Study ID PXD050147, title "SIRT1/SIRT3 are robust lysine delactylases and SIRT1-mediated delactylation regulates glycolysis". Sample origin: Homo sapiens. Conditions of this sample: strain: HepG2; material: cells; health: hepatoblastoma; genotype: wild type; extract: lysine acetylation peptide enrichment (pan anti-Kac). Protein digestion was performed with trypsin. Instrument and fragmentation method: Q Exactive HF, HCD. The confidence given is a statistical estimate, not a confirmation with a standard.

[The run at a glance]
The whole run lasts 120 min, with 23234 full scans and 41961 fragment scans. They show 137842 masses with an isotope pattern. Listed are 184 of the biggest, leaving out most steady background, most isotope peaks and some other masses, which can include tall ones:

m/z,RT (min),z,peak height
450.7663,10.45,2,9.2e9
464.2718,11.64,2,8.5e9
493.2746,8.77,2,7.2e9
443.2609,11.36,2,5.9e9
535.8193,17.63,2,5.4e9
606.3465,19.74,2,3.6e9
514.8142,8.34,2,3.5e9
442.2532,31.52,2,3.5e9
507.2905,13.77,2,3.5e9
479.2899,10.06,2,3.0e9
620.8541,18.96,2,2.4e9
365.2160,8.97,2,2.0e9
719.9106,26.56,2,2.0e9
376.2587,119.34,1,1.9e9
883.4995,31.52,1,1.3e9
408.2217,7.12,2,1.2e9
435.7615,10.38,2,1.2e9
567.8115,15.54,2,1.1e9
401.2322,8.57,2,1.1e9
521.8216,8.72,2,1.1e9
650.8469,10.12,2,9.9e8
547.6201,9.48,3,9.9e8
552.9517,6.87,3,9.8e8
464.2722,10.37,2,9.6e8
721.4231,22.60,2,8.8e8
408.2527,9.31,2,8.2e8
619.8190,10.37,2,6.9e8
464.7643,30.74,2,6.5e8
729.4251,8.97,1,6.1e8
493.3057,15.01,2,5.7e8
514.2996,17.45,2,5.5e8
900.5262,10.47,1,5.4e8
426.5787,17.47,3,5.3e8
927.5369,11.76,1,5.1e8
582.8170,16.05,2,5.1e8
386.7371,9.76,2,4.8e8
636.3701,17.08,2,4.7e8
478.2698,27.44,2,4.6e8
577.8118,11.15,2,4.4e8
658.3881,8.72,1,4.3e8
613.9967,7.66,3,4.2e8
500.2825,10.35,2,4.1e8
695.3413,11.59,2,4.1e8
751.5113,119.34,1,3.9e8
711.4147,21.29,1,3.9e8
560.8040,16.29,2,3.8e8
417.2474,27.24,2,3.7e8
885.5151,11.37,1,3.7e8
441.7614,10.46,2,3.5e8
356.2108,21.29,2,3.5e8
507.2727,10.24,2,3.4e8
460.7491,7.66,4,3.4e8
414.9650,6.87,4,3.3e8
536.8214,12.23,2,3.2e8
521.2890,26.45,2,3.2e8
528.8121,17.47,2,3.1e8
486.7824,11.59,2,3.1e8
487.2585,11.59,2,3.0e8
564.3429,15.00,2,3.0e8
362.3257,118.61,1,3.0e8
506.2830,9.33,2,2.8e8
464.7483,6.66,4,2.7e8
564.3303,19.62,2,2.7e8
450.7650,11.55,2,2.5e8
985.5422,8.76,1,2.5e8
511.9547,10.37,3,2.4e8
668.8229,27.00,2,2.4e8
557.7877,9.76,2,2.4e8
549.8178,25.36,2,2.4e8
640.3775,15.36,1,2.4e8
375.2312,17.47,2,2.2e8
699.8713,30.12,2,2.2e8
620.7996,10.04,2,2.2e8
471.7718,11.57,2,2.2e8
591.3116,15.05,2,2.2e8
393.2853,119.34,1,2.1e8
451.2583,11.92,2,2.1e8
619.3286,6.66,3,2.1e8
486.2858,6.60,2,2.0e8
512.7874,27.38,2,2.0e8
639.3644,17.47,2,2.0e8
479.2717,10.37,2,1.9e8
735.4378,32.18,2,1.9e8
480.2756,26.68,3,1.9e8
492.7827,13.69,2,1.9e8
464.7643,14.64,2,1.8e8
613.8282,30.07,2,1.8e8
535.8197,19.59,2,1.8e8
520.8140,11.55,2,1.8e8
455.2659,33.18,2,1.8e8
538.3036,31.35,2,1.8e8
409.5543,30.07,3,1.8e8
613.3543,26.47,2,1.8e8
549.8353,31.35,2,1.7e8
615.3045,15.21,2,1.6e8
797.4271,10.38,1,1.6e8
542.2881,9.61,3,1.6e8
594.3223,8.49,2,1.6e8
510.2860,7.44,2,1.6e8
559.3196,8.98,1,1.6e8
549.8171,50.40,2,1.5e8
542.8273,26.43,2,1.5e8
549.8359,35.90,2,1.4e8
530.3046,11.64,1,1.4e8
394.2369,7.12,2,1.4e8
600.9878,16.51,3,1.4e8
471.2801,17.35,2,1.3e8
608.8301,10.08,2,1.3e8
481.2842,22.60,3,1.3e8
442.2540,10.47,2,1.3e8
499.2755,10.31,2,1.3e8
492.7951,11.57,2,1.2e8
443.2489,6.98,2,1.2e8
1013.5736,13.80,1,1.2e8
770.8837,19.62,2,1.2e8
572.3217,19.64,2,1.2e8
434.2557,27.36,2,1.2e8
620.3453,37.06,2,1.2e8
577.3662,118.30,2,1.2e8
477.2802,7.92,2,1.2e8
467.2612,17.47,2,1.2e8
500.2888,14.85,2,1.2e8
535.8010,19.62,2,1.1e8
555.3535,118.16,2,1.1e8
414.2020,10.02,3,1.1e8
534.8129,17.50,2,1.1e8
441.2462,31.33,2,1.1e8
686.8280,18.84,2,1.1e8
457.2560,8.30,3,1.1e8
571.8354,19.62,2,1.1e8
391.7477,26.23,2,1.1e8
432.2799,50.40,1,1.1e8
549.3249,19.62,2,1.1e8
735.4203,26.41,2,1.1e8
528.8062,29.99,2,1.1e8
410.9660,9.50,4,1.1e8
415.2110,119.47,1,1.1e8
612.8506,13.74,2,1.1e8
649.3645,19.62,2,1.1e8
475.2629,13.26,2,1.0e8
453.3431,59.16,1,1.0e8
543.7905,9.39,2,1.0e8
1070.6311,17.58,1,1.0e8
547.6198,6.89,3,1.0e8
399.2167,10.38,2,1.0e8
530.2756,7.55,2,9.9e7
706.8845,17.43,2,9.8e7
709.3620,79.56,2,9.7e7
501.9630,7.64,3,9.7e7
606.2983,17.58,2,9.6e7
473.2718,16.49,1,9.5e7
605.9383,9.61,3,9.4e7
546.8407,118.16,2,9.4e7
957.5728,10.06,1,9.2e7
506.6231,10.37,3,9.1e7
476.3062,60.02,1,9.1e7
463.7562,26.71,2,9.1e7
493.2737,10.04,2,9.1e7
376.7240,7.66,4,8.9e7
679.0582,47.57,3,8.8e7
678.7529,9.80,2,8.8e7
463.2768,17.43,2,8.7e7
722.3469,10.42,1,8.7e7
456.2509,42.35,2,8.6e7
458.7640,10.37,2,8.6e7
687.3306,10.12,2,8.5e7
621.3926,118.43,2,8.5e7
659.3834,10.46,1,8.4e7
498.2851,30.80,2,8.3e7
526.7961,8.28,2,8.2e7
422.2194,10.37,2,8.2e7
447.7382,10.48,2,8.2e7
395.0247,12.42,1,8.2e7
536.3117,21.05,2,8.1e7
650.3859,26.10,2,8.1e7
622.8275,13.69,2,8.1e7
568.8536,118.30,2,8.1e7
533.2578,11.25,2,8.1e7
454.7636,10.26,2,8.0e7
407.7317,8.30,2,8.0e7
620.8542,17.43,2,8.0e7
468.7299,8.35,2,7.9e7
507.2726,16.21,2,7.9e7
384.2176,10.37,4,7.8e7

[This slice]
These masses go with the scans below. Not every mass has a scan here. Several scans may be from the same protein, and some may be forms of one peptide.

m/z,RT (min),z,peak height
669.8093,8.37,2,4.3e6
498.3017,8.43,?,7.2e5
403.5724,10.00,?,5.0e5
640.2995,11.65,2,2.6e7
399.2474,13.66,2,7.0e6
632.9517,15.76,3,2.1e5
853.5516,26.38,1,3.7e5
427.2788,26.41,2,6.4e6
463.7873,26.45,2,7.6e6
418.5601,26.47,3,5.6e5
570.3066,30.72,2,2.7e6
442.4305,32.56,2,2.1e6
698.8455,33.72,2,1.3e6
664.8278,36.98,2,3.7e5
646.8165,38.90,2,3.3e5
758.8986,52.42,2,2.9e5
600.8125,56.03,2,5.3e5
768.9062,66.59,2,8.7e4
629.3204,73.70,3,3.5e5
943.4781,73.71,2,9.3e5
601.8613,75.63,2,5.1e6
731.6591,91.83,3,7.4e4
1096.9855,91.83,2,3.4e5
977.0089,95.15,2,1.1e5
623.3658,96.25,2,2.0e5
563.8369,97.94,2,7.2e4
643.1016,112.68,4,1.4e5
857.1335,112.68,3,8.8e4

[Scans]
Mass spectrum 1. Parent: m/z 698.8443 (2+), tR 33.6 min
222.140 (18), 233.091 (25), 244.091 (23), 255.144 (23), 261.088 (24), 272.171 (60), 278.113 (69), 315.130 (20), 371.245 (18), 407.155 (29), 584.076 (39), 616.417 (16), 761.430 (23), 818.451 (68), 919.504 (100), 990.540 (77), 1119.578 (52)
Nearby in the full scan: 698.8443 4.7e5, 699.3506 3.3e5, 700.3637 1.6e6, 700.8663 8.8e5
Top hit: YNEATGGK[+42.0106]YVPR (99%)
Peak annotations:
  272.171 y2
  371.245 y3
  761.430 y6
  818.451 y7
  919.504 y8
  990.540 y9
  1119.578 y10
  278.113 b2
  407.155 b3
  255.144 y2-NH3
  261.088 b2-NH3
  244.091 internal-NE
  315.130 internal-NEA

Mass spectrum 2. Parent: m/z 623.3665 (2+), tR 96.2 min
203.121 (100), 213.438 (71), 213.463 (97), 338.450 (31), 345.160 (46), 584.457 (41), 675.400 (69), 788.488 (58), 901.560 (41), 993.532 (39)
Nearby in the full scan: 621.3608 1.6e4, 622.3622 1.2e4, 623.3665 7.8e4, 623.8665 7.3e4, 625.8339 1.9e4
Top hit: VMNLISK[+42.0106]LSAK (70%); alternatively VMNLISKLSAK[+42.0106] (20%)
Peak annotations (first sequence):
  675.400 y6
  788.488 y7
  901.560 y8
  345.160 b3
  203.121 a2

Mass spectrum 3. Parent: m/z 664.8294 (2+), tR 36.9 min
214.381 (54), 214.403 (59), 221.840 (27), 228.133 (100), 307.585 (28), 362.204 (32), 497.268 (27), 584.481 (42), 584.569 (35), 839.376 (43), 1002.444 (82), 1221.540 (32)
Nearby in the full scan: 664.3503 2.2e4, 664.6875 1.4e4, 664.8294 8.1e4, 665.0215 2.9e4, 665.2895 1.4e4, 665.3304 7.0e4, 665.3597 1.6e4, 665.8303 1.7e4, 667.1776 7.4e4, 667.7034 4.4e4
Top hit: INVYYNEATGGK (90%)
Peak annotations:
  362.204 y4
  839.376 y8
  1002.444 y9
  228.133 b2

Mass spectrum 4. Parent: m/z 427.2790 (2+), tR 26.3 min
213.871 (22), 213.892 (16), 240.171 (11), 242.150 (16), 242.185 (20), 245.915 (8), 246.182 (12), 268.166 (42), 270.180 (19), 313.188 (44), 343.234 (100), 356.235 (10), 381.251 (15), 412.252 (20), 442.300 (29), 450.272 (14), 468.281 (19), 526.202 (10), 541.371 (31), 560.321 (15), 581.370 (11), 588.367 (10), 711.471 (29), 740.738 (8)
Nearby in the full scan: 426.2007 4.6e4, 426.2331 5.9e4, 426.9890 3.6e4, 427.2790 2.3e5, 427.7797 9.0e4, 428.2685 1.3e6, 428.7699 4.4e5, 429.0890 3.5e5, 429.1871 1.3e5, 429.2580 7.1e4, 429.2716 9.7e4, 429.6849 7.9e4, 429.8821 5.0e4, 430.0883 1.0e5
Top hit: AAK[+42.0106]VVPVK (99%)
Peak annotations:
  246.182 y2
  343.234 y3
  442.300 y4
  541.371 y5
  711.471 y6
  356.235 y6(2+)
  313.188 b3
  412.252 b4
  242.150 internal-AK[+42.0106]
  242.185 internal-K[+42.0106]V-CO
  270.180 internal-K[+42.0106]V

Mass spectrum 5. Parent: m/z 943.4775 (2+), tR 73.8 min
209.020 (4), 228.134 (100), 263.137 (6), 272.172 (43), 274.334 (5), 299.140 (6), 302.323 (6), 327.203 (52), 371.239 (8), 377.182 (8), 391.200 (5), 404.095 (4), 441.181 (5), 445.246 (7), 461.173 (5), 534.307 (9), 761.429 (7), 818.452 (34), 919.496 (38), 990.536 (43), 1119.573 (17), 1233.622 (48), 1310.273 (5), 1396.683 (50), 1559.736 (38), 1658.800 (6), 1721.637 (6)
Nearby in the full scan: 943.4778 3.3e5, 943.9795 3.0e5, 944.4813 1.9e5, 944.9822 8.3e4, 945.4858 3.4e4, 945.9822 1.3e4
Against scan 1, the neutral mass is about 489.27 Da heavier. Recurring here: that scan's y2, y3, y6, y7, y8, y9 and y10.
Top hit: INVYYNEATGGK[+42.0106]YVPR (99%)
Peak annotations:
  272.172 y2
  371.239 y3
  534.307 y4
  761.429 y6
  818.452 y7
  919.496 y8
  990.536 y9
  1119.573 y10
  1233.622 y11
  1396.683 y12
  1559.736 y13
  1658.800 y14
  228.134 b2
  327.203 b3
  263.137 internal-VY
  377.182 internal-NVY
  391.200 internal-GK[+42.0106]Y

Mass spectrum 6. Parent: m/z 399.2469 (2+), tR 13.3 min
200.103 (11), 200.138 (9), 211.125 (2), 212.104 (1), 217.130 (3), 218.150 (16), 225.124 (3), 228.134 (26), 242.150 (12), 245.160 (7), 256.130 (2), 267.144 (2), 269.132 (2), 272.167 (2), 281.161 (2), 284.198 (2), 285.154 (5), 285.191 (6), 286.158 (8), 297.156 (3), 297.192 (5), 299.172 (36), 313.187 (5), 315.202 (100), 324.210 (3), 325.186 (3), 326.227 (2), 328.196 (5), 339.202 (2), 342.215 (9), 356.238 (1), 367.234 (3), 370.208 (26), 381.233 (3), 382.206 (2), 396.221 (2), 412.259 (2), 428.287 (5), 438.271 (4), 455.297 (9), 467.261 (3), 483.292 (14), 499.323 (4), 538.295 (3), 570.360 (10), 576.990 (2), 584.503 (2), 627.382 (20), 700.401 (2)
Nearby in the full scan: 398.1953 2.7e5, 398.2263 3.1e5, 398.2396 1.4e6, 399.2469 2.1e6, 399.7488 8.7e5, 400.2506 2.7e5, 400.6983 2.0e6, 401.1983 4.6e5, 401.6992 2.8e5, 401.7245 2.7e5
Top hit: K[+42.0106]GAAIPAK (98%)
Peak annotations:
  218.150 y2
  315.202 y3
  428.287 y4
  499.323 y5
  570.360 y6
  627.382 y7
  228.134 b2
  299.172 b3
  370.208 b4
  483.292 b5
  242.150 b5(2+)
  297.192 y3-H2O
  281.161 b3-H2O
  200.138 a2
  342.215 a4
  455.297 a5
  200.103 internal-GAA
  313.187 internal-GAAI

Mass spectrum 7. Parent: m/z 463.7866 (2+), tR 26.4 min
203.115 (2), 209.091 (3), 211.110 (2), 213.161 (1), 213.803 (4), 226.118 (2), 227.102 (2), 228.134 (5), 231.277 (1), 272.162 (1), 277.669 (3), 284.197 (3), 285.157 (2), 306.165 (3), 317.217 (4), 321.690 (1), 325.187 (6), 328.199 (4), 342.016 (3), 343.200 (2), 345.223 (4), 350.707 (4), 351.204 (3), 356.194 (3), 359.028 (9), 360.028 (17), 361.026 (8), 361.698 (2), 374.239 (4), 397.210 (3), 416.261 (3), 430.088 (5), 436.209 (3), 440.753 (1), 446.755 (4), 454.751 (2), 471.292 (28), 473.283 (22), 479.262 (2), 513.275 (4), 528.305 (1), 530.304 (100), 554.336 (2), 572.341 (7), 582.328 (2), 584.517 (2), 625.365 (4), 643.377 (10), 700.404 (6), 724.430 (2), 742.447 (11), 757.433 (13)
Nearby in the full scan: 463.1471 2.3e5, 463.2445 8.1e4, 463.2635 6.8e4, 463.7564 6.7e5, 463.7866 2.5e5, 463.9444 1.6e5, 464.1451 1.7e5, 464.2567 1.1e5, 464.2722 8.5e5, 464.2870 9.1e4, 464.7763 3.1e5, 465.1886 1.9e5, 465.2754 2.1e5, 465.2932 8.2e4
Top hit: ALVATPGK[+42.0106]K (95%)
Peak annotations:
  317.217 y2
  374.239 y3
  471.292 y4
  572.341 y5
  643.377 y6
  742.447 y7
  284.197 b3
  277.669 y5-H2O(2+)
  625.365 y6-H2O
  724.430 y7-H2O
  272.162 internal-VAT
  325.187 internal-PGK[+42.0106]

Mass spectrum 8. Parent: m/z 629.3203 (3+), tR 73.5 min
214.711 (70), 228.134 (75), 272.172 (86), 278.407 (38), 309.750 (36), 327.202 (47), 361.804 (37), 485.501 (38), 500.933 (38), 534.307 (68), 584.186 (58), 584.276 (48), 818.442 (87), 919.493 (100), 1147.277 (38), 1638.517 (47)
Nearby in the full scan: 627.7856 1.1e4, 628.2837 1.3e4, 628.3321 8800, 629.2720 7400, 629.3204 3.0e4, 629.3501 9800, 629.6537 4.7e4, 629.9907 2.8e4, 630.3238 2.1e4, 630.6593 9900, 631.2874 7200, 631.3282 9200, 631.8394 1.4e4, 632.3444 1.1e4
The same neutral mass as scan 5, in a different charge state and at about the same time. Shared peaks include scan 5's b2, b3, y2, y4, y7 and y8.
Top hit: INVYYNEATGGK[+42.0106]YVPR (90%)
Peak annotations:
  272.172 y2
  534.307 y4
  818.442 y7
  919.493 y8
  228.134 b2
  327.202 b3

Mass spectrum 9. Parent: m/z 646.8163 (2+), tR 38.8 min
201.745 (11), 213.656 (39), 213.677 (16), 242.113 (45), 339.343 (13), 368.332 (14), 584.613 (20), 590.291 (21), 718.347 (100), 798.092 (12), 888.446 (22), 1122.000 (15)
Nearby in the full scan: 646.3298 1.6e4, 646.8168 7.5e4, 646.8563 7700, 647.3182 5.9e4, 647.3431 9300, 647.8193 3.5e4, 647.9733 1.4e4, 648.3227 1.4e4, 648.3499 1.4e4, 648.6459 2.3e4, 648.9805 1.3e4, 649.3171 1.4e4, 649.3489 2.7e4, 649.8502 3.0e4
Top hit: [+42.0106]-AQYK[+42.0106]GAASEAGR (90%)
Peak annotations:
  590.291 y6
  718.347 y8
  888.446 y9
  242.113 b2

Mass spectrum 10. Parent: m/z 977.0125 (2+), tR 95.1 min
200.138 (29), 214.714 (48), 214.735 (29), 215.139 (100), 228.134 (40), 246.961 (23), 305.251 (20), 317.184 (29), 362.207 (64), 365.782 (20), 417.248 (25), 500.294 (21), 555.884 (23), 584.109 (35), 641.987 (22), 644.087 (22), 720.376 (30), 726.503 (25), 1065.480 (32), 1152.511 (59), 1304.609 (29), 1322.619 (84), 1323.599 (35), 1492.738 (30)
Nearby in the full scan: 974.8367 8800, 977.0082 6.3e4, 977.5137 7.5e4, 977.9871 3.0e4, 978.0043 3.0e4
Top hit: TLFVK[+42.0106]GLSEDTTEETLK (90%)
Peak annotations:
  720.376 y6
  1065.480 y9
  1152.511 y10
  1322.619 y12
  1492.738 y13
  215.139 b2
  362.207 b3
  1304.609 y12-H2O
  200.138 internal-K[+42.0106]G-CO
  228.134 internal-K[+42.0106]G
  417.248 internal-FVK[+42.0106]

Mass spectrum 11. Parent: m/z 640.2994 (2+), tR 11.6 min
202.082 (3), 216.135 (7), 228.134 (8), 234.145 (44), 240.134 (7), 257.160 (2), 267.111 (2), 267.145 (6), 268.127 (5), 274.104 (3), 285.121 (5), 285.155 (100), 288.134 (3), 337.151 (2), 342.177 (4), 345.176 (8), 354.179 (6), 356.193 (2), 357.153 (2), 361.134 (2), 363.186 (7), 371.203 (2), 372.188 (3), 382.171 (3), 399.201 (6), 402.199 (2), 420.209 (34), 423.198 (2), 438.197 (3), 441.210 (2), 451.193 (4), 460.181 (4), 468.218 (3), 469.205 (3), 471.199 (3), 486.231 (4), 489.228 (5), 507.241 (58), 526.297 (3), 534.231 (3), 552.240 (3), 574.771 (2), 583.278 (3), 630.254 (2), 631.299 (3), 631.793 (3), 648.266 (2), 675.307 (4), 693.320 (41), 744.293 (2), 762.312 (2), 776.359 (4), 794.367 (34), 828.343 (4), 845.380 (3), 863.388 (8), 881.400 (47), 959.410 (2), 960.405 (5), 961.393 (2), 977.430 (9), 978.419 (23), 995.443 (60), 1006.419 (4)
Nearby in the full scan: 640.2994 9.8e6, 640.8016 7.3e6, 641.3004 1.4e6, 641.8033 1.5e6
Top hit: GGK[+42.0106]NSTWSGESK (99%)
Peak annotations:
  234.145 y2
  363.186 y3
  420.209 y4
  507.241 y5
  693.320 y6
  794.367 y7
  881.400 y8
  995.443 y9
  583.278 y10(2+)
  285.155 b3
  399.201 b4
  486.231 b5
  216.135 y2-H2O
  345.176 y3-H2O
  402.199 y4-H2O
  489.228 y5-H2O
  675.307 y6-H2O
  776.359 y7-H2O
  863.388 y8-H2O
  977.430 y9-H2O
  978.419 y9-NH3
  574.771 y10-NH3(2+)
  267.145 b3-H2O
  268.127 b3-NH3
  382.171 b4-NH3
  468.218 b5-H2O
  469.205 b5-NH3
  257.160 a3
  371.203 a4
  631.299 precursor-H2O(2+)
  202.082 internal-NS
  228.134 internal-GK[+42.0106]
  274.104 internal-SGE
  288.134 internal-TW
  342.177 internal-GK[+42.0106]N
  354.179 internal-K[+42.0106]NS-H2O
  361.134 internal-SGES
  372.188 internal-K[+42.0106]NS
  460.181 internal-WSGE

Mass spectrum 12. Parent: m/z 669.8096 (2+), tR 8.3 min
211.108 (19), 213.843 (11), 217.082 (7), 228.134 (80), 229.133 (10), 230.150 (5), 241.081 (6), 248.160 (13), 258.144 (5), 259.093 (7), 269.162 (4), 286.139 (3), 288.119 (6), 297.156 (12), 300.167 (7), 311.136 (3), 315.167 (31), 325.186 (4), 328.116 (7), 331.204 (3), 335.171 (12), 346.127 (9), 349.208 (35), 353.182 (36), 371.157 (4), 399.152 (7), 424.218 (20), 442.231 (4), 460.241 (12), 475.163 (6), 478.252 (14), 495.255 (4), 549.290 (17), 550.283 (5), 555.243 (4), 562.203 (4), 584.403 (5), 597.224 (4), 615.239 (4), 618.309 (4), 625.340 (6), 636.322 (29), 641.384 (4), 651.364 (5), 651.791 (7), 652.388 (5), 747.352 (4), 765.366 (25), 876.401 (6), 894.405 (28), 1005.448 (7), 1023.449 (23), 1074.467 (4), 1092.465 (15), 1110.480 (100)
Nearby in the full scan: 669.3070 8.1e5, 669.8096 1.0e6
Top hit: GK[+42.0106]SEEESAETTK as its M+1 isotope (99%)
Peak annotations:
  248.160 y2
  349.208 y3
  478.252 y4
  549.290 y5
  636.322 y6
  765.366 y7
  894.405 y8
  1023.449 y9
  1110.480 y10
  228.134 b2
  315.167 b3
  230.150 y2-H2O
  460.241 y4-H2O
  618.309 y6-H2O
  747.352 y7-H2O
  876.401 y8-H2O
  1092.465 y10-H2O
  211.108 b2-NH3
  297.156 b3-H2O
  555.243 b5-H2O
  217.082 internal-SE
  241.081 internal-EE-H2O
  258.144 internal-K[+42.0106]S
  259.093 internal-EE
  288.119 internal-ESA
  328.116 internal-SEE-H2O
  346.127 internal-SEE

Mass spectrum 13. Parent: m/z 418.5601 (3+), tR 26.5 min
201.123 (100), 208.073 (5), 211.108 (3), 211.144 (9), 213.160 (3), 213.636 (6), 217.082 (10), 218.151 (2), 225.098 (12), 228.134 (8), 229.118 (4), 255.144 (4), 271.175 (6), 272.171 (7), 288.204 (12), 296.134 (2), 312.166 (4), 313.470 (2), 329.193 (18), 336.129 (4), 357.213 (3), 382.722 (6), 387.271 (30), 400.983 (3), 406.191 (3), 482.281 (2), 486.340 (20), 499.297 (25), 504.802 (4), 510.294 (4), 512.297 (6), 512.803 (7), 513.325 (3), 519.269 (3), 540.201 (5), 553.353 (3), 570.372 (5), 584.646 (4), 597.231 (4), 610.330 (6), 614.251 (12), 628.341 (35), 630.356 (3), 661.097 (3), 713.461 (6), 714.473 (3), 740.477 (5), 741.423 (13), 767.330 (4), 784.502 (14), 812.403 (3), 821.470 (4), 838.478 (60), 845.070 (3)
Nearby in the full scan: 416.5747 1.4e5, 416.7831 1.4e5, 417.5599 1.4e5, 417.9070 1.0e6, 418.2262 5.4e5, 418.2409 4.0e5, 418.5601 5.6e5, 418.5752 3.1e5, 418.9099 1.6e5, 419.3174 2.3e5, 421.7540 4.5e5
Top hit: DESHAGK[+42.0106]VVLR as its M+1 isotope (99%)
Peak annotations:
  288.204 y2
  387.271 y3
  486.340 y4
  713.461 y6
  784.502 y7
  504.802 y9(2+)
  540.201 b5
  597.231 b6
  767.330 b7
  271.175 y2-NH3
  217.082 a2
  296.134 internal-SHA

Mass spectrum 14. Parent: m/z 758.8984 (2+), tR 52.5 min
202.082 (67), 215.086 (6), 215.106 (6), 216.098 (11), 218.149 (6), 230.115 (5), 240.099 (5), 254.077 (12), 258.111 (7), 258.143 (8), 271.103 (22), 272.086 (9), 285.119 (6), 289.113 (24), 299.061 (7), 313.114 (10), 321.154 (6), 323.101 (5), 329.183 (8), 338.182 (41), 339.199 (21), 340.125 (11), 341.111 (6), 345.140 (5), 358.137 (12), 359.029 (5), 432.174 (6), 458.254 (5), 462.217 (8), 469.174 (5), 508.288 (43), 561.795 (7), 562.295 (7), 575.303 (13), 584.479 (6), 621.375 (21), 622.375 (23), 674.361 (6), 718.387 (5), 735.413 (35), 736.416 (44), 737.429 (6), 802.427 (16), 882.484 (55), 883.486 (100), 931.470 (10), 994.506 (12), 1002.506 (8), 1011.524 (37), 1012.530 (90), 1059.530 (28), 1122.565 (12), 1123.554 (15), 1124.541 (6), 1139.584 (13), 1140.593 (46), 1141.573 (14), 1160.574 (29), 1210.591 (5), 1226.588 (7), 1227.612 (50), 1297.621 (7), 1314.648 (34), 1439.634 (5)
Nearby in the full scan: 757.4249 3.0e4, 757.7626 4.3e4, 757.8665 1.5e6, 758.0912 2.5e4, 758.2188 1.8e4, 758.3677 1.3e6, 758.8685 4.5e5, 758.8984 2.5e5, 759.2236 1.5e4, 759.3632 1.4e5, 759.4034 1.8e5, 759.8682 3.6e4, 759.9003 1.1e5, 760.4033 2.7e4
Top hit: VSK[+42.0106]TGAEGAVLDEAK (90%)
Peak annotations:
  218.149 y2
  462.217 y4
  575.303 y5
  802.427 y8
  931.470 y9
  1002.506 y10
  1059.530 y11
  1160.574 y12
  458.254 b4
  329.183 y3-H2O
  339.199 b3-H2O

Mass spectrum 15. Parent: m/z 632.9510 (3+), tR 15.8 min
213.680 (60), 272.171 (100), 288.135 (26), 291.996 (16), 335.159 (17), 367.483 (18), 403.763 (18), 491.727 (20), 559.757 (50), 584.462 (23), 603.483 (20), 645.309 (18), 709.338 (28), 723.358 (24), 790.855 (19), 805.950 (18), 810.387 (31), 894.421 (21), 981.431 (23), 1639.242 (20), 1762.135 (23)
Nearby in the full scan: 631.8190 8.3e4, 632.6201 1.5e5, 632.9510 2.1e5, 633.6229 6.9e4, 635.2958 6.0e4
Top hit: EWYEK[+42.0106]HGNSHQGEPR as its M+1 isotope (99%)
Peak annotations:
  272.171 y2
  723.358 y6
  810.387 y7
  981.431 y9
  559.757 y10(2+)
  709.338 y12(2+)
  790.855 y13(2+)
  288.135 a2

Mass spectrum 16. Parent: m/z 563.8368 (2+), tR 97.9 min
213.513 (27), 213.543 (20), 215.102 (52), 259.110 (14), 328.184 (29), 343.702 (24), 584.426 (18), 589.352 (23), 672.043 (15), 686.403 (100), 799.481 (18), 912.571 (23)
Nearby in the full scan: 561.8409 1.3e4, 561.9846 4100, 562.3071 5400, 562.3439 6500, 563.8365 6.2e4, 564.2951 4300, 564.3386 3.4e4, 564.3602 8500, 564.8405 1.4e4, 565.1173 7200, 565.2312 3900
Top hit: DVLIPK[+42.0106]IMR (99%)
Peak annotations:
  589.352 y4
  686.403 y5
  343.702 y5(2+)
  799.481 y6
  912.571 y7
  215.102 b2
  328.184 b3

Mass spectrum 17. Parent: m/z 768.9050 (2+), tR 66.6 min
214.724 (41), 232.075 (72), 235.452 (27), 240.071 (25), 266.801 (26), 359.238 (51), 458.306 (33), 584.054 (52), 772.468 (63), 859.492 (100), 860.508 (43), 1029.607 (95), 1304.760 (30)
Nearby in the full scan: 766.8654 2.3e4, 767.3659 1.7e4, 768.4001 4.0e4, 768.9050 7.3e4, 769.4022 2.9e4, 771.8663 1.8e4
Top hit: AC[+57.0215]FQK[+42.0106]SGASVVAIR as its M+1 isotope (90%)
Peak annotations:
  359.238 y3
  458.306 y4
  772.468 y8
  859.492 y9
  1029.607 y10
  232.075 b2

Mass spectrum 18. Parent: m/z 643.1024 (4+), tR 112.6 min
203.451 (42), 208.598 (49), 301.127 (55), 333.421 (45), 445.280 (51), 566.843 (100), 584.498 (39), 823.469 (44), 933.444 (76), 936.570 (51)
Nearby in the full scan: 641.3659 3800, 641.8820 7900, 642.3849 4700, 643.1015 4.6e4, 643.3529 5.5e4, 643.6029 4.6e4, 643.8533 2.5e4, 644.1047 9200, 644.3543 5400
Top hit: YHYELLNYIDLPVLAIHGK[+42.0106]QK (75%); alternatively YHYELLNYIDLPVLAIHGKQK[+42.0106] (10%)
Peak annotations (first sequence):
  445.280 y3
  823.469 y7
  936.570 y8
  566.843 y10(2+)
  301.127 b2
  933.444 b7

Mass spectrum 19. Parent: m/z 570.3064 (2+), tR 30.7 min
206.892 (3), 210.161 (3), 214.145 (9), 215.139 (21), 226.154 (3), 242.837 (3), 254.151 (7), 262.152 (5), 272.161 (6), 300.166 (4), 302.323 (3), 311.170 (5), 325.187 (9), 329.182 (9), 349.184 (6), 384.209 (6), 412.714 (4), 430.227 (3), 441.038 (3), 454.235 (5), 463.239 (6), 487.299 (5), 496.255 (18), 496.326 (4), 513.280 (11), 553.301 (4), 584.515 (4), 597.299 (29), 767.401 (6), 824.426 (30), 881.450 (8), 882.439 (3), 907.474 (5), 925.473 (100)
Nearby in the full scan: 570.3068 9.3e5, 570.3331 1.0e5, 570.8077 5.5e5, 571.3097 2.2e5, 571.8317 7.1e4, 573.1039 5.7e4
Top hit: TITGK[+42.0106]TFSSR (99%)
Peak annotations:
  262.152 y2
  349.184 y3
  496.255 y4
  597.299 y5
  767.401 y6
  384.209 y6(2+)
  824.426 y7
  412.714 y7(2+)
  925.473 y8
  463.239 y8(2+)
  215.139 b2
  272.161 b5(2+)
  907.474 y8-H2O
  454.235 y8-H2O(2+)
  311.170 internal-TGK[+42.0106]-H2O
  329.182 internal-TGK[+42.0106]
  430.227 internal-TGK[+42.0106]T

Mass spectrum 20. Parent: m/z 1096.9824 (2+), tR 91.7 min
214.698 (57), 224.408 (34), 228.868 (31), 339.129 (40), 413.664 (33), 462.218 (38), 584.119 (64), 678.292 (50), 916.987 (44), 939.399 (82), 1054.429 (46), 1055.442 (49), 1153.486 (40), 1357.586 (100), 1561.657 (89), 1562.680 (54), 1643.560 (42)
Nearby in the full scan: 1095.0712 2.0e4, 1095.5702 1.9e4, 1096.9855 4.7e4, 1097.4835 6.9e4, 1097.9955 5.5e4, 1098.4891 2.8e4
Top hit: ETGSSK[+42.0106]GFGFVDFNSEEDAK (90%)
Peak annotations:
  462.218 y4
  678.292 y6
  939.399 y8
  1054.429 y9
  1153.486 y10
  1357.586 y12
  1055.442 y9+i

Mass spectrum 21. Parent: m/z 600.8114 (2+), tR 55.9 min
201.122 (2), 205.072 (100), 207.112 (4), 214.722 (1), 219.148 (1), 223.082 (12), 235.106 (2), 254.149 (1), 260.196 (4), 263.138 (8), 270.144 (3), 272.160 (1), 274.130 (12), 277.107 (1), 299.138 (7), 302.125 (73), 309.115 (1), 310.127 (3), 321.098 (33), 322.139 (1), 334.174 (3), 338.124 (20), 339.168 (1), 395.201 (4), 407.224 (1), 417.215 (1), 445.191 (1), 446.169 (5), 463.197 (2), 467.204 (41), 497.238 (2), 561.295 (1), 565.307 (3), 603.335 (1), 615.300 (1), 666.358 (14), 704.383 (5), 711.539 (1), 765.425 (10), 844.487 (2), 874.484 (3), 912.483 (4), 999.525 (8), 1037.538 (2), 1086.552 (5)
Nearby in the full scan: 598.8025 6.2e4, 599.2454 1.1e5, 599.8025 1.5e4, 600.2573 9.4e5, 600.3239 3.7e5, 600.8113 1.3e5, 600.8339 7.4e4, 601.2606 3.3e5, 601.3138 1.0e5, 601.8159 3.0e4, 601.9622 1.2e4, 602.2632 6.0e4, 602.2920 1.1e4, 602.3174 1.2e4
Top hit: YYK[+42.0106]TIDDLK (90%)
Peak annotations:
  260.196 y2
  603.335 y5
  704.383 y6
  874.484 y7
  1037.538 y8
  497.238 b3
  299.138 a2

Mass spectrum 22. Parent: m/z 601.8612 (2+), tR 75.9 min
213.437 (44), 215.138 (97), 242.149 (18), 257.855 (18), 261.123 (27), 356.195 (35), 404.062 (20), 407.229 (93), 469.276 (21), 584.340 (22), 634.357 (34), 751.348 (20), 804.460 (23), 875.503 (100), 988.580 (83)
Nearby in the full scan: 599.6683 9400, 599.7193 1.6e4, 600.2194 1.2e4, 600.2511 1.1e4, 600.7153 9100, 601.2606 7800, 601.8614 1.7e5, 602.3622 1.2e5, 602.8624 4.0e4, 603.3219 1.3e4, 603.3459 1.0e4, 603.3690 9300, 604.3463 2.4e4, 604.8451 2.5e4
Top hit: TLLAK[+42.0106]NLPYK (99%)
Peak annotations:
  407.229 y3
  634.357 y5
  804.460 y6
  875.503 y7
  988.580 y8
  215.138 b2
  242.149 internal-AK[+42.0106]
  261.123 internal-PY
  356.195 internal-AK[+42.0106]N
  469.276 internal-LAK[+42.0106]N

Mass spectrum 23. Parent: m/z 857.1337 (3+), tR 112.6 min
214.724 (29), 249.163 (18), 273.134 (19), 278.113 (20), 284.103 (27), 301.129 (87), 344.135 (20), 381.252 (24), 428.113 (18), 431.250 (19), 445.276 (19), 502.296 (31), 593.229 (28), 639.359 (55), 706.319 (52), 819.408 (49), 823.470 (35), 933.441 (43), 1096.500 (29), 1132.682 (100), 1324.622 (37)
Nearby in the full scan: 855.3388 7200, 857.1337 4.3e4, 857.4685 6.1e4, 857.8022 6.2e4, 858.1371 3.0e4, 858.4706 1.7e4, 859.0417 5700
Top hit: YHYELLNYIDLPVLAIHGK[+42.0106]QK (99%)
Peak annotations:
  445.276 y3
  502.296 y4
  639.359 y5
  823.470 y7
  1132.682 y10
  301.129 b2
  593.229 b4
  706.319 b5
  819.408 b6
  933.441 b7
  1096.500 b8
  1324.622 b10
  273.134 a2
  278.113 internal-NY
  381.252 internal-PVLA

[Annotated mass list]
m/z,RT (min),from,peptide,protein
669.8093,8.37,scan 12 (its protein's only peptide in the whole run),GK[+42.0106]SEEESAETTK as its M+1 isotope,DDX18 (rests on one peptide)
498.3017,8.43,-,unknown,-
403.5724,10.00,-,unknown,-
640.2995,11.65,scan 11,GGK[+42.0106]NSTWSGESK,NCL
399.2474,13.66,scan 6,K[+42.0106]GAAIPAK,NCL
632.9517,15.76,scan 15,EWYEK[+42.0106]HGNSHQGEPR as its M+1 isotope,"KRT10 (or a close relative), a contaminant"
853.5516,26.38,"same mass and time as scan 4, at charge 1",AAK[+42.0106]VVPVK,NCL
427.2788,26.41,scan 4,AAK[+42.0106]VVPVK,NCL
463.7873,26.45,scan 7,ALVATPGK[+42.0106]K,NCL
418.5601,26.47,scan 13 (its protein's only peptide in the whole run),DESHAGK[+42.0106]VVLR as its M+1 isotope,FAM50A (or a close relative) (rests on one peptide)
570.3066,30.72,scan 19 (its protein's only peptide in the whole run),TITGK[+42.0106]TFSSR,ARPC2 (rests on one peptide)
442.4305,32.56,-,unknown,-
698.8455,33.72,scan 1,YNEATGGK[+42.0106]YVPR,TUBB4B (or a close relative)
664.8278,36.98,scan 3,INVYYNEATGGK,TUBB4B
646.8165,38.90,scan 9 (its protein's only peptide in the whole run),[+42.0106]-AQYK[+42.0106]GAASEAGR,FAM50A (rests on one peptide)
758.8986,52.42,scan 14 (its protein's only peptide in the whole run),VSK[+42.0106]TGAEGAVLDEAK,KIF5B (or a close relative) (rests on one peptide)
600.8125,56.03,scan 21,YYK[+42.0106]TIDDLK,"KRT10 (or a close relative), a contaminant"
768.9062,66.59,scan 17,AC[+57.0215]FQK[+42.0106]SGASVVAIR as its M+1 isotope,HP1BP3
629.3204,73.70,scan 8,INVYYNEATGGK[+42.0106]YVPR,TUBB4B
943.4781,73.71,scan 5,INVYYNEATGGK[+42.0106]YVPR,TUBB4B
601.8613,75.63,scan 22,TLLAK[+42.0106]NLPYK,NCL
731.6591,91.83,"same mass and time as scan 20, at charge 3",ETGSSK[+42.0106]GFGFVDFNSEEDAK,NCL
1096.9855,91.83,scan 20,ETGSSK[+42.0106]GFGFVDFNSEEDAK,NCL
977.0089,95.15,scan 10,TLFVK[+42.0106]GLSEDTTEETLK,NCL
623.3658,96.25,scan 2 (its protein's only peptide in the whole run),VMNLISK[+42.0106]LSAK (site uncertain),ST13P5 (or a close relative) (rests on one peptide)
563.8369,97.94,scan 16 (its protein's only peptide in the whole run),DVLIPK[+42.0106]IMR,CMC1 (rests on one peptide)
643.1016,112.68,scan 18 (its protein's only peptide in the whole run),YHYELLNYIDLPVLAIHGK[+42.0106]QK (site uncertain),DDX18 (rests on one peptide)
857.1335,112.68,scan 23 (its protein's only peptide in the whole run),YHYELLNYIDLPVLAIHGK[+42.0106]QK,DDX18 (rests on one peptide)

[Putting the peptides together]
- Scans 1, 3, 5 and 8: 3 peptides of Tubulin beta-4B chain (TUBB4B, P68371). These scans cover residues 47-62 of its 445 residues. 1 of the peptides could also come from a close relative.
- Scans 4, 6, 7, 10, 11, 20 and 22: 7 peptides of Nucleolin (NCL, P19338). These scans cover residues 117-132, 221-228, 394-403, 475-486, 573-589 and 605-624 of its 710 residues.
- Scans 9 and 13: 2 peptides of Protein FAM50A (FAM50A, Q14320). These scans cover residues 2-13 and 299-309 of its 339 residues. 1 of the peptides could also come from a close relative.
- Scans 12, 18 and 23: 2 peptides of ATP-dependent RNA helicase DDX18 (DDX18, Q9NVP1). These scans cover residues 134-145 and 440-460 of its 670 residues.
- Scans 15 and 21: 2 peptides of Keratin, type I cytoskeletal 10 (KRT10, P13645), a common contaminant. These scans cover residues 180-194 and 199-207 of its 584 residues.